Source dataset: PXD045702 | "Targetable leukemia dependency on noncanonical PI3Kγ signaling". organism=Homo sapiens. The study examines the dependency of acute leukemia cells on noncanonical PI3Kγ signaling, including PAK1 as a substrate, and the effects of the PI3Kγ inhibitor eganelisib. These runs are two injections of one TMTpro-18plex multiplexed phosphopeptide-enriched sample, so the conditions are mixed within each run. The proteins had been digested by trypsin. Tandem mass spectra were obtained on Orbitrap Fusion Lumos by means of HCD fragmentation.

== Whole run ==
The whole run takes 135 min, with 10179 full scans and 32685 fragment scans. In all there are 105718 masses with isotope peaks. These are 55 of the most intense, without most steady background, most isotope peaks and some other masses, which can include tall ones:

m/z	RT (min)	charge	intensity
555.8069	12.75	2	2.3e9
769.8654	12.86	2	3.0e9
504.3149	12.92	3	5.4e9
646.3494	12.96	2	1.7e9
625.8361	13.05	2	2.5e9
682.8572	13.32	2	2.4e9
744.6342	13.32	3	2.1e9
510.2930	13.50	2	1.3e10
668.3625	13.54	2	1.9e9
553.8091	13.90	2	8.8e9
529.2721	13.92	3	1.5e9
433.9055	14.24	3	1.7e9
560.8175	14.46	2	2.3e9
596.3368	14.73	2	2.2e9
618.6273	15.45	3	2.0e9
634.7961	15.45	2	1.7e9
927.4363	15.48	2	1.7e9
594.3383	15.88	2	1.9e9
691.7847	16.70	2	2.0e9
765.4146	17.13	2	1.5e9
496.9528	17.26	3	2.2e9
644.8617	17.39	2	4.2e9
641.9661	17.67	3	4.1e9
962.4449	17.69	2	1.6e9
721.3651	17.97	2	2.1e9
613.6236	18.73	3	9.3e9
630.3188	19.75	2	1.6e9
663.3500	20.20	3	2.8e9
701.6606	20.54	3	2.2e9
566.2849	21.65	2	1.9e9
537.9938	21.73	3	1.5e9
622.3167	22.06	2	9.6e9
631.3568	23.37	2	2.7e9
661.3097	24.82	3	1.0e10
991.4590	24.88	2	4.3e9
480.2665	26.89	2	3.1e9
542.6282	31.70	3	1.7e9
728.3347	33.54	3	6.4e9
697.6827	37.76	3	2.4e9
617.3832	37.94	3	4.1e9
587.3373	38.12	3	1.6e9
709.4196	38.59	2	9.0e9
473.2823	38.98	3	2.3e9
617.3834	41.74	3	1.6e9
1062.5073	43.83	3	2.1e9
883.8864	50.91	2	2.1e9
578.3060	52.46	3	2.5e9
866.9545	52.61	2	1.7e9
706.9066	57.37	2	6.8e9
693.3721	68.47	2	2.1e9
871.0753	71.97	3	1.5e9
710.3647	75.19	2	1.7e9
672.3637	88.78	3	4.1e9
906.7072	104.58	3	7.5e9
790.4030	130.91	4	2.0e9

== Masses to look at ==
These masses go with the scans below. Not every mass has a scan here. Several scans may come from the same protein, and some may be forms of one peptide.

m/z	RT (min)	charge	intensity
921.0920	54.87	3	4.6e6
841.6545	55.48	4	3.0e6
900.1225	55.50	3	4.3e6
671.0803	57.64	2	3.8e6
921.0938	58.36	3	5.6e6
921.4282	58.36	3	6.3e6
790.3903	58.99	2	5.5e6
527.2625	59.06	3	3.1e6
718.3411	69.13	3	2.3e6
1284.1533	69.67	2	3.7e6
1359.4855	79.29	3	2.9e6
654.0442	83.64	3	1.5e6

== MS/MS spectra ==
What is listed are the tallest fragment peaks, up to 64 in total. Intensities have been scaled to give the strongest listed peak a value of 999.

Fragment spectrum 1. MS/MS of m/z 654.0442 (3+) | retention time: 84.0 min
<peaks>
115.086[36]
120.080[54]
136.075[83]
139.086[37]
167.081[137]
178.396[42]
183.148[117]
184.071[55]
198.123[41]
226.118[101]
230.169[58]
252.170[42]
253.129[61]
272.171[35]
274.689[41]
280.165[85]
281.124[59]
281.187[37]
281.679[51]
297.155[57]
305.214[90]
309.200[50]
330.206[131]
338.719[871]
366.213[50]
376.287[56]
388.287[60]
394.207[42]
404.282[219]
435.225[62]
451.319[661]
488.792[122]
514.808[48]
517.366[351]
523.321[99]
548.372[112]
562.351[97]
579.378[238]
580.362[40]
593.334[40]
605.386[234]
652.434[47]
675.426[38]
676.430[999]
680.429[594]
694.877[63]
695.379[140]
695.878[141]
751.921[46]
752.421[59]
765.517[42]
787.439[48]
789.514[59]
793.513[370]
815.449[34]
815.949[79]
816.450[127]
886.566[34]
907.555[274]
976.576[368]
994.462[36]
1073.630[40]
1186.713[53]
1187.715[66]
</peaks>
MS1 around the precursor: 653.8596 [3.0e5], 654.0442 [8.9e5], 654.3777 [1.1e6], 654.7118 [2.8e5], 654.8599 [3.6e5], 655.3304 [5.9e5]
Fragment annotation: 451.319 is y1 | 579.378 is y2 | 676.430 is y3 | 338.719 is y3++ | 789.514 is y4 | 886.566 is y5 | 404.282 is b1 | 517.366 is b2 | 680.429 is b3 | 793.513 is b4 | 907.555 is b5 | 562.351 is y2-NH3 | 281.679 is y2-NH3++ | 330.206 is y3-NH3++ | 976.576 is b6-H3PO4 | 1073.630 is b7-H3PO4 | 1186.713 is b8-H3PO4 | 376.287 is a1 | 652.434 is a3 | 765.517 is a4 | 198.123 is int(PQ-CO) | 226.118 is int(PQ) | 136.075 is Imm-Y | 305.214 is tag ion | 1187.715 is b8-H3PO4 isotope
Putative IDs: {"(tmtpro)-VIYINS(ph)PLPQK(tmtpro)": "99%"}
Protein: Little elongation complex subunit 2 (ICE2, Q659A1)

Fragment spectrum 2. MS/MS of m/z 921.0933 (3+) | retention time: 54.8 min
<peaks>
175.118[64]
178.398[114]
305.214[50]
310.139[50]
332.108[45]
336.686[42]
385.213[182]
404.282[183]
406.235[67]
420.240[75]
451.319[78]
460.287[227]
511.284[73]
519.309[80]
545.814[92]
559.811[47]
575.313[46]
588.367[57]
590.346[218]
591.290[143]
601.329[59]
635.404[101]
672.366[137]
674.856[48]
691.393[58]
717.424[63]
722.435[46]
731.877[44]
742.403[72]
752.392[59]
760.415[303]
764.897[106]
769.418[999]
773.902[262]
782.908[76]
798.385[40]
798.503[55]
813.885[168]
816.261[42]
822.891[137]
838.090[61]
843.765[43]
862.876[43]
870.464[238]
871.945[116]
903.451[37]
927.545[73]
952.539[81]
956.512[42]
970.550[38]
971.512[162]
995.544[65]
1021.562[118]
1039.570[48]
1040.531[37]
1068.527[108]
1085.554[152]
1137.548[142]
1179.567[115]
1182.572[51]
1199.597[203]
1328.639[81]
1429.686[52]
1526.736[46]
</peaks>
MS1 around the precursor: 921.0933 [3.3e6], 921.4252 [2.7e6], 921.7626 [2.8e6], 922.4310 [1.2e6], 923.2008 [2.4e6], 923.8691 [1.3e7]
Fragment annotation: 175.118 is y1 | 460.287 is y4 | 575.313 is y5 | 672.366 is y6 | 336.686 is y6++ | 769.418 is y7 | 385.213 is y7++ | 870.464 is y8 | 971.512 is y9 | 1085.554 is y10 | 1199.597 is y11 | 1328.639 is y12 | 1429.686 is y13 | 1526.736 is y14 | 420.240 is b1 | 519.309 is b2 | 590.346 is b3 | 691.393 is b4 | 1068.527 is b7 | 752.392 is y7-NH3 | 1182.572 is y11-NH3 | 798.385 is y15-H3PO4++ | 903.451 is y17-H3PO4++ | 760.415 is b5-H3PO4 | 970.550 is b7-H3PO4 | 1137.548 is b8-H3PO4 | 1040.531 is a7 | 310.139 is int(PPD) | 305.214 is tag ion
Putative IDs: {"(tmtpro)-DVATS(ph)PIS(ph)PTENNTTPPDALTR": "98%"}
Protein: Serine/threonine-protein kinase PAK 1 (PAK1, Q13153)

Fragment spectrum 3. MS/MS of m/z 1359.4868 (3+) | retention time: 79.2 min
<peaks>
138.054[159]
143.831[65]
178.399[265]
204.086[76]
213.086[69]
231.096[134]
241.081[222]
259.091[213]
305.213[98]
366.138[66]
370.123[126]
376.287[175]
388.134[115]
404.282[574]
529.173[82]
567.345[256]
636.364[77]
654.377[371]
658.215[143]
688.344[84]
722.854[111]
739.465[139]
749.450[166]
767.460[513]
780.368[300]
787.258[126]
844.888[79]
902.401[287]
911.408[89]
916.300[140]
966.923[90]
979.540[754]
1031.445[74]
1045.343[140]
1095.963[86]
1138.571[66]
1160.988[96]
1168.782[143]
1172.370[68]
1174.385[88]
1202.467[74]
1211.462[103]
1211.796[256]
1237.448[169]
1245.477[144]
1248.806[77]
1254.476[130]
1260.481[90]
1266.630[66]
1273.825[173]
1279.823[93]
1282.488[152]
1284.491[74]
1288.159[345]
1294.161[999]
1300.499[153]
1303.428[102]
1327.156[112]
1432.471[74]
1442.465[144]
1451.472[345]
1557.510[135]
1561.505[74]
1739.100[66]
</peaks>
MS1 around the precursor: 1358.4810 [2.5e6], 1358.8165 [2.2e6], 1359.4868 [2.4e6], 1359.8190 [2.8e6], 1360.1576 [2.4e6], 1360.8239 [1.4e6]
Fragment annotation: -
Putative IDs: unidentified

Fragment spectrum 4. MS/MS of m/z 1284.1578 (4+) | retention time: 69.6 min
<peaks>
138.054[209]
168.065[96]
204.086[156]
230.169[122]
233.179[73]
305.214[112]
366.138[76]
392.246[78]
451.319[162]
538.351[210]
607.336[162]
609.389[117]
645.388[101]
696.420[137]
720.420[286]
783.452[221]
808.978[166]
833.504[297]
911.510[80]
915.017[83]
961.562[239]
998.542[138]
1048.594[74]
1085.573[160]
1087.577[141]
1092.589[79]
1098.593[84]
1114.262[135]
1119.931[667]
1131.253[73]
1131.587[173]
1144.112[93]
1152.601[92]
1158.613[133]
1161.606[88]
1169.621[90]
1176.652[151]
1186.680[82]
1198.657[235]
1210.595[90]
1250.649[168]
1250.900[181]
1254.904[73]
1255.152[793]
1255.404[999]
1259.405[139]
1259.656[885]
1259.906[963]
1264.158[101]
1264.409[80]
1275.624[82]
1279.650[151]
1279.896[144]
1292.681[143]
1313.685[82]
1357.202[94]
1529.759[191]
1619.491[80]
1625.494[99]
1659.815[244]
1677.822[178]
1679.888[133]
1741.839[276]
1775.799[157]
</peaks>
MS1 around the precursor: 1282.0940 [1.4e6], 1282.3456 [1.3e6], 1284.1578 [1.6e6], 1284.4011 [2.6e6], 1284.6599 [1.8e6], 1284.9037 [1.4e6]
Fragment annotation: 451.319 is y1 | 538.351 is y2 | 609.389 is y3 | 696.420 is y4 | 783.452 is y5 | 911.510 is y6 | 998.542 is y7 | 1085.573 is y8 | 1198.657 is y9 | 1313.685 is y10 | 1529.759 is y12 | 1741.839 is y14 | 1087.577 is y15++ | 1144.112 is y16++ | 1292.681 is y19++ | 1357.202 is y20++ | 1119.931 is y23+++ | 392.246 is b1 | 607.336 is b4 | 720.420 is b5 | 833.504 is b6 | 961.562 is b7 | 1048.594 is b8 | 1176.652 is b9 | 1775.799 is b14 | 1210.595 is b17++ | 1131.253 is b23+++ | 1677.822 is b14-H3PO4 | 1161.606 is b17-H3PO4++ | 1259.405 is p-H3PO4++++ | 1279.650 is p-NH3++++ | 645.388 is int(DPK(tmtpro)) | 305.214 is tag ion | 1131.587 is b23+++ isotope | 1259.656 is p-H3PO4++++ isotope | 1259.906 is p-H3PO4++++ 2nd isotope | 1279.896 is p-NH3++++ isotope
Putative IDs: {"(tmtpro)-SGSALLQSQSS(ph)TEDPK(tmtpro)DEPAELK(tmtpro)PDSEDLSSQSSASK(tmtpro) isolated at M+1": "45%", "(tmtpro)-SGSALLQSQS(ph)STEDPK(tmtpro)DEPAELK(tmtpro)PDSEDLSSQSSASK(tmtpro) isolated at M+1": "25%", "(tmtpro)-SGSALLQSQSST(ph)EDPK(tmtpro)DEPAELK(tmtpro)PDSEDLSSQSSASK(tmtpro) isolated at M+1": "20%"}
The peaks do not settle the modification site.
Protein: E3 ubiquitin-protein ligase BRE1A (RNF20, Q5VTR2)

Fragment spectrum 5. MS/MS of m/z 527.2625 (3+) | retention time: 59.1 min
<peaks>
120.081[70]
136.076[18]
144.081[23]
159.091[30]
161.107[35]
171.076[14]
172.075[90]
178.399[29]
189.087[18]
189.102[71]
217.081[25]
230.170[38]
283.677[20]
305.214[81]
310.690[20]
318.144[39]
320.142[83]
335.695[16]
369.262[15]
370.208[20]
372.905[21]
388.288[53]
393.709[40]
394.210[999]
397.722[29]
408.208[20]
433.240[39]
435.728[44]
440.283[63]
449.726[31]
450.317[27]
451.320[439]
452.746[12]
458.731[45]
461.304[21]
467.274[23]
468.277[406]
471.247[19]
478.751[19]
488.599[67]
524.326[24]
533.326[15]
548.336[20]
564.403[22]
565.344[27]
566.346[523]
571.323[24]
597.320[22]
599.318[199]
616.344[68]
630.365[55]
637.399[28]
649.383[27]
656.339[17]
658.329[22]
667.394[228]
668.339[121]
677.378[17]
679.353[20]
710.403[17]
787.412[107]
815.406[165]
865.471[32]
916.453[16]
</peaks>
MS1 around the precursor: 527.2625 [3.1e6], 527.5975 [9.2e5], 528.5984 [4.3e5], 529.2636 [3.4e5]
Fragment annotation: 451.320 is y1 | 566.346 is y2 | 283.677 is y2++ | 667.394 is y3 | 468.277 is b1 | 599.318 is b2 | 548.336 is y2-H2O | 649.383 is y3-H2O | 668.339 is b3-H3PO4 | 815.406 is b4-H3PO4 | 916.453 is b5-H3PO4 | 440.283 is a1 | 571.323 is a2 | 189.087 is int(TD-CO) | 217.081 is int(TD) | 120.081 is Imm-F | 136.076 is Imm-Y | 305.214 is tag ion
Putative IDs: {"(tmtpro)-YMS(ph)FTDK(tmtpro)": "99%"}
Protein: Serine/threonine-protein kinase PAK 1 (PAK1, Q13153)

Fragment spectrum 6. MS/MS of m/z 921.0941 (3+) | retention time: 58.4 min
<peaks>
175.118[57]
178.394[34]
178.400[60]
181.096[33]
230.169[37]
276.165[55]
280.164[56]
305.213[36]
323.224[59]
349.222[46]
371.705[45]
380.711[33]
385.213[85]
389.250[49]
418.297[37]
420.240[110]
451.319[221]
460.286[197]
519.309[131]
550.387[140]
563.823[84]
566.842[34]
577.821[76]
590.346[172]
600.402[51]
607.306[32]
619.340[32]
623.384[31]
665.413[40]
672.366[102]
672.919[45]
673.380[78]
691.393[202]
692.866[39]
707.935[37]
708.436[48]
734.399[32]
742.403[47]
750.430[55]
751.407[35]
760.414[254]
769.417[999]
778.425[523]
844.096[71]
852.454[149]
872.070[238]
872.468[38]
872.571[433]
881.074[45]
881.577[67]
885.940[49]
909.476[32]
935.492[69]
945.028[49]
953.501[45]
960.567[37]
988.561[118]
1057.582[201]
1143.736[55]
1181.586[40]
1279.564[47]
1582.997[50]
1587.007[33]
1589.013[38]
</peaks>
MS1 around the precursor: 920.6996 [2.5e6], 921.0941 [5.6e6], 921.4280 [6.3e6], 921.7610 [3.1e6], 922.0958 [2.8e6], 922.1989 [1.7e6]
The same precursor as scan 2, but 4 min later. A modification may sit on another residue here, which would move the fragments between the two sites. Recurring here: that scan's b2, b3, b4, y1, y4, y6, y7 and y7++.
Fragment annotation: 175.118 is y1 | 276.165 is y2 | 389.250 is y3 | 460.286 is y4 | 672.366 is y6 | 769.417 is y7 | 385.213 is y7++ | 1279.564 is y11 | 420.240 is b1 | 519.309 is b2 | 590.346 is b3 | 691.393 is b4 | 778.425 is b5 | 988.561 is b7 | 751.407 is y7-H2O | 852.454 is y8-H3PO4 | 953.501 is y9-H3PO4 | 1181.586 is y11-H3PO4 | 673.380 is b4-H2O | 760.414 is b5-H2O | 1057.582 is b8-H3PO4 | 750.430 is a5 | 960.567 is a7 | 305.213 is tag ion
Putative IDs: {"(tmtpro)-DVATSPIS(ph)PTENNTT(ph)PPDALTR": "95%"}
Protein: Serine/threonine-protein kinase PAK 1 (PAK1, Q13153)

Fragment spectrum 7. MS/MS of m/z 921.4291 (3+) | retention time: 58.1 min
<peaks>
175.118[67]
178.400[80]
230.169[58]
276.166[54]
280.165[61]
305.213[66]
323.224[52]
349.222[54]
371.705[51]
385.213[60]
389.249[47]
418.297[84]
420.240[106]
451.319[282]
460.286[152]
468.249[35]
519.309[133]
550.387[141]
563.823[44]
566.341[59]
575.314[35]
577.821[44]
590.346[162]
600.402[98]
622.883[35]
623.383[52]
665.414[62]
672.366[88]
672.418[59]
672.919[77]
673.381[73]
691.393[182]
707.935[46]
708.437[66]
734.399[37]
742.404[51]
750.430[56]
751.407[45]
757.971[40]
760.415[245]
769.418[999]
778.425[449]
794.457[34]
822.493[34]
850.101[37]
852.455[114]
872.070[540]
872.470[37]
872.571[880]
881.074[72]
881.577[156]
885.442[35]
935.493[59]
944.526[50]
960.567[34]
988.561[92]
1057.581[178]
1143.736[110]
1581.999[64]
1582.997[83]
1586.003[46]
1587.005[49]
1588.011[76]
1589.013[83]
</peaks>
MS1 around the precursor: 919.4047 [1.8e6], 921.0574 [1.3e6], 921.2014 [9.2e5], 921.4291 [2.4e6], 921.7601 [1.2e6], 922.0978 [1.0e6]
Fragment annotation: 175.118 is y1 | 276.166 is y2 | 389.249 is y3 | 460.286 is y4 | 575.314 is y5 | 672.366 is y6 | 769.418 is y7 | 385.213 is y7++ | 420.240 is b1 | 519.309 is b2 | 590.346 is b3 | 691.393 is b4 | 778.425 is b5 | 988.561 is b7 | 751.407 is y7-H2O | 852.455 is y8-H3PO4 | 673.381 is b4-H2O | 760.415 is b5-H2O | 1057.581 is b8-H3PO4 | 750.430 is a5 | 960.567 is a7 | 305.213 is tag ion
Putative IDs: {"(tmtpro)-DVATSPIS(ph)PTENNTT(ph)PPDALTR isolated at M+1": "90%"}
Protein: Serine/threonine-protein kinase PAK 1 (PAK1, Q13153)

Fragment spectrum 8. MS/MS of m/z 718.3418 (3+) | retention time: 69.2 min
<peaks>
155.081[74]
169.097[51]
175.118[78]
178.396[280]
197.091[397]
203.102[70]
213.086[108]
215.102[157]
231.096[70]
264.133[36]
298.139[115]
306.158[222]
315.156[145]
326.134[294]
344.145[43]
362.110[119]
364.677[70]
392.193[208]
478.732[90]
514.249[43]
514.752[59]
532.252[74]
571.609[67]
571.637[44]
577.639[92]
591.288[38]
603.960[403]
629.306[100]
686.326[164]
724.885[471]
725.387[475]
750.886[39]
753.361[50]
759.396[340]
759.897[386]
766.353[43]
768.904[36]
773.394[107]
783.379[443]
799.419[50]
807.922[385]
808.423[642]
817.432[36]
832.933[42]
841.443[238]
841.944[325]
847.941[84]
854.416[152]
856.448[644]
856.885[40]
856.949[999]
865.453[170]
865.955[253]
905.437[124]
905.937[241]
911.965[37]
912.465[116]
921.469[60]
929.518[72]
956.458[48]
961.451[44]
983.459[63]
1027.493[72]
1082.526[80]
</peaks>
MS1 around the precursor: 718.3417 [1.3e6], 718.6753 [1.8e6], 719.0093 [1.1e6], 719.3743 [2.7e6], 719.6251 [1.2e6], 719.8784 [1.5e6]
Fragment annotation: 175.118 is y1 | 306.158 is y2 | 532.252 is y4 | 629.306 is y5 | 315.156 is y5++ | 686.326 is y6 | 783.379 is y7 | 392.193 is y7++ | 854.416 is y8 | 983.459 is y9 | 1082.526 is y10 | 724.885 is y13++ | 905.437 is y16++ | 603.960 is y16+++ | 215.102 is b2 | 344.145 is b3 | 766.353 is y7-NH3 | 759.396 is y14-H3PO4++ | 807.922 is y15-H3PO4++ | 856.448 is y16-H3PO4++ | 961.451 is y17-NH3++ | 197.091 is b2-H2O | 326.134 is b3-H2O | 155.081 is int(PG) | 169.097 is int(AP) | 203.102 is int(TE-CO) | 213.086 is int(TE-H2O) | 231.096 is int(TE) | 298.139 is int(EAP) | 362.110 is int(PPS(ph)) | 725.387 is y13++ isotope | 759.897 is y14-H3PO4++ isotope | 808.423 is y15-H3PO4++ isotope | 856.949 is y16-H3PO4++ isotope | 905.937 is y16++ isotope
Putative IDs: {"(ac)-ATEPPS(ph)PLRVEAPGPPEMR": "99%"}
Protein: Inositol polyphosphate multikinase (IPMK, Q8NFU5)

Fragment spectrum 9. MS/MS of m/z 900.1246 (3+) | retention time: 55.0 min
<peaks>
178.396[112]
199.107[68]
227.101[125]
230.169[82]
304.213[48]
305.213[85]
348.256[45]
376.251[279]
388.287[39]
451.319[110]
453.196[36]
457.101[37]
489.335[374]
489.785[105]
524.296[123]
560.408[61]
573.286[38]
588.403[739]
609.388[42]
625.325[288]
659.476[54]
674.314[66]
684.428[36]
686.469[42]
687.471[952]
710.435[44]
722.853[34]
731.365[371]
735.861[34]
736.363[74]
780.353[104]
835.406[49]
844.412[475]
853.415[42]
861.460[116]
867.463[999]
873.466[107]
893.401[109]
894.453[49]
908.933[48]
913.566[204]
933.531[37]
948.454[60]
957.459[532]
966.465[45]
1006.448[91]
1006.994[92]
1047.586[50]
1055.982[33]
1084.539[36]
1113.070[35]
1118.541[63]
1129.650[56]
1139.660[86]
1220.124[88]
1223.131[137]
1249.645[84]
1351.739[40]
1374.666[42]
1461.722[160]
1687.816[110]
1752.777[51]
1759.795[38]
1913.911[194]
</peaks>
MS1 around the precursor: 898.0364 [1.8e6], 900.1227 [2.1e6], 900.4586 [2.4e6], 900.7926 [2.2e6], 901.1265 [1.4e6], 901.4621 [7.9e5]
Fragment annotation: 451.319 is y1 | 304.213 is y2++ | 489.785 is y5++ | 573.286 is y6++ | 674.314 is y8++ | 780.353 is y10++ | 893.401 is y12++ | 1006.448 is y14++ | 1055.982 is y15++ | 376.251 is b1 | 489.335 is b2 | 588.403 is b3 | 687.471 is b4 | 913.566 is b6 | 1139.660 is b8 | 1351.739 is b10 | 1047.586 is y6-H3PO4 | 524.296 is y6-H3PO4++ | 1249.645 is y8-H3PO4 | 625.325 is y8-H3PO4++ | 1461.722 is y10-H3PO4 | 731.365 is y10-H3PO4++ | 1687.816 is y12-H3PO4 | 844.412 is y12-H3PO4++ | 908.933 is y13-H3PO4++ | 1913.911 is y14-H3PO4 | 957.459 is y14-H3PO4++ | 1006.994 is y15-H3PO4++ | 1113.070 is y17-H3PO4++ | 348.256 is a1 | 560.408 is a3 | 659.476 is a4 | 867.463 is p-H3PO4+++ | 894.453 is p-NH3+++ | 199.107 is int(PE-CO) | 227.101 is int(PE) | 453.196 is int(PEPE) | 305.213 is tag ion
Putative IDs: {"(tmtpro)-ALVVPEPEPDSDS(ph)NQERK(tmtpro)": "99%"}
Protein: E3 ubiquitin-protein ligase BRE1A (RNF20, Q5VTR2)

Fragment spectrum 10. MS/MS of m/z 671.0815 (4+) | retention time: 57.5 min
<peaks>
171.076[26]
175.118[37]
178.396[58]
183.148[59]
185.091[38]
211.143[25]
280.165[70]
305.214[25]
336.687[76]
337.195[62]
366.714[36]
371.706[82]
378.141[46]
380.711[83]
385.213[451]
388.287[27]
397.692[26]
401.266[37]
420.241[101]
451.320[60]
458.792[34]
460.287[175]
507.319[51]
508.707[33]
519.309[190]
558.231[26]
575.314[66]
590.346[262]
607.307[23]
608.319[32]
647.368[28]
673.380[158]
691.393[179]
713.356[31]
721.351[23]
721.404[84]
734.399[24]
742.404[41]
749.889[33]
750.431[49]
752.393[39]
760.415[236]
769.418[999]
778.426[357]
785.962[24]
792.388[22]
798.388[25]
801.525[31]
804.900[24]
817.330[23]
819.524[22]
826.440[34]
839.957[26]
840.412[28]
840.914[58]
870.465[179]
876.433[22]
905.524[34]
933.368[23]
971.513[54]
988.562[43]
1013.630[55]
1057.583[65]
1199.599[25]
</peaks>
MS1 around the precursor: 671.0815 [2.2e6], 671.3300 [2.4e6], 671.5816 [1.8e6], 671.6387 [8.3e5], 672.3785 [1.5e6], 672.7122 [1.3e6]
Against scan 2, the neutral mass is about 79.96 Da lighter. The peaks in common include scan 2's y4, y5, y6++, y7, y7++, y8, y9 and y11. Moved by the same mass: that scan's b7 to 988.562.
Fragment annotation: 175.118 is y1 | 460.287 is y4 | 575.314 is y5 | 336.687 is y6++ | 769.418 is y7 | 385.213 is y7++ | 870.465 is y8 | 971.513 is y9 | 1199.599 is y11 | 420.241 is b1 | 519.309 is b2 | 590.346 is b3 | 691.393 is b4 | 778.426 is b5 | 988.562 is b7 | 752.393 is y7-NH3 | 798.388 is y15-H3PO4++ | 673.380 is b4-H2O | 760.415 is b5-H2O | 1057.583 is b8-H3PO4 | 750.431 is a5 | 183.148 is int(PI-CO) | 185.091 is int(SP) | 211.143 is int(PI) | 378.141 is int(PIS(ph)) | 305.214 is tag ion
Putative IDs: {"(tmtpro)-DVATSPIS(ph)PTENNTTPPDALTR": "95%", "(tmtpro)-DVATSPISPT(ph)ENNTTPPDALTR": "5%"}
The peaks do not settle the modification site.
Protein: Serine/threonine-protein kinase PAK 1 (PAK1, Q13153)

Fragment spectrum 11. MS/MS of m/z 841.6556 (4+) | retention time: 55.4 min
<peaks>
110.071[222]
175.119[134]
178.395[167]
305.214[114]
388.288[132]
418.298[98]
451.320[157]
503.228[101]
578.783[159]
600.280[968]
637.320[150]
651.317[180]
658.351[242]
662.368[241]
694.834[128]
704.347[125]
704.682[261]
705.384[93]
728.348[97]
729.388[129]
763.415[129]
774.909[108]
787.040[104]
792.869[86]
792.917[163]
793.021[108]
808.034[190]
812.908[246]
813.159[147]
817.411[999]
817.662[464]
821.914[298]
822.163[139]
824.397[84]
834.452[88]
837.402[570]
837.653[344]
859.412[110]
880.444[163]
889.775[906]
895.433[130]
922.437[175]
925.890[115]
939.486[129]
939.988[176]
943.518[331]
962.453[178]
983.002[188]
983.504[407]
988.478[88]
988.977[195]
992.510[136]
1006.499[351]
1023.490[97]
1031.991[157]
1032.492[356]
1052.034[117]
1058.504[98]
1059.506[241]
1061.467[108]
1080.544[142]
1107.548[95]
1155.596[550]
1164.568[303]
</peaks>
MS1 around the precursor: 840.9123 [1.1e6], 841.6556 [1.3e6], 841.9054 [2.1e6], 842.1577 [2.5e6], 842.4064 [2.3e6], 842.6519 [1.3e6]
Fragment annotation: 175.119 is y1 | 658.351 is y6 | 729.388 is y7 | 943.518 is y9 | 1155.596 is y11 | 988.478 is y18++ | 1031.991 is y19++ | 418.298 is b1 | 662.368 is b3 | 763.415 is b4 | 834.452 is b5 | 1006.499 is b7 | 1107.548 is b8 | 1164.568 is b9 | 651.317 is b10++ | 694.834 is b11++ | 859.412 is b14++ | 774.909 is y15-H3PO4++ | 939.486 is y18-H3PO4++ | 983.002 is y19-H3PO4++ | 837.402 is p-NH3++++ | 110.071 is Imm-H | 305.214 is tag ion | 837.653 is p-NH3++++ isotope | 939.988 is y18-H3PO4++ isotope | 983.504 is y19-H3PO4++ isotope | 988.977 is y18++ isotope | 1032.492 is y19++ isotope
Putative IDs: {"(tmtpro)-LEDTAGDTGHSSLEAPRS(ph)PDTLAPVASER": "99%"}
Protein: CBP80/20-dependent translation initiation factor (CTIF, O43310)

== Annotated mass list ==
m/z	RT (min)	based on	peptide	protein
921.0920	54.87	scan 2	(tmtpro)-DVATS(ph)PIS(ph)PTENNTTPPDALTR	PAK1
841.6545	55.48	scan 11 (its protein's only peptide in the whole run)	(tmtpro)-LEDTAGDTGHSSLEAPRS(ph)PDTLAPVASER	CTIF (rests on one peptide)
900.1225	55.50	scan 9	(tmtpro)-ALVVPEPEPDSDS(ph)NQERK(tmtpro)	RNF20
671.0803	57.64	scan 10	(tmtpro)-DVATSPIS(ph)PTENNTTPPDALTR (site uncertain)	PAK1
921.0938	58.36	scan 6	(tmtpro)-DVATSPIS(ph)PTENNTT(ph)PPDALTR	PAK1
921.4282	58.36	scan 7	(tmtpro)-DVATSPIS(ph)PTENNTT(ph)PPDALTR isolated at M+1	PAK1
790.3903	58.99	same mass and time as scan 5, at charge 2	(tmtpro)-YMS(ph)FTDK(tmtpro)	PAK1
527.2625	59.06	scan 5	(tmtpro)-YMS(ph)FTDK(tmtpro)	PAK1
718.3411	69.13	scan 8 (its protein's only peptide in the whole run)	(ac)-ATEPPS(ph)PLRVEAPGPPEMR	IPMK (rests on one peptide)
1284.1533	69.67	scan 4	(tmtpro)-SGSALLQSQSS(ph)TEDPK(tmtpro)DEPAELK(tmtpro)PDSEDLSSQSSASK(tmtpro) isolated at M+1 (site uncertain)	RNF20
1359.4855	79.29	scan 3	unknown	-
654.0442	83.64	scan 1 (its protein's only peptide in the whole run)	(tmtpro)-VIYINS(ph)PLPQK(tmtpro)	ICE2 (rests on one peptide)

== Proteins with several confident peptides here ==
- Scans 2, 5, 6, 7 and 10: 2 peptides of Serine/threonine-protein kinase PAK 1 (PAK1, Q13153). These scans cover residues 142-148 and 216-237 of its 545 residues.
- Scans 4 and 9: 2 peptides of E3 ubiquitin-protein ligase BRE1A (RNF20, Q5VTR2). These scans cover residues 126-143 and 515-551 of its 975 residues.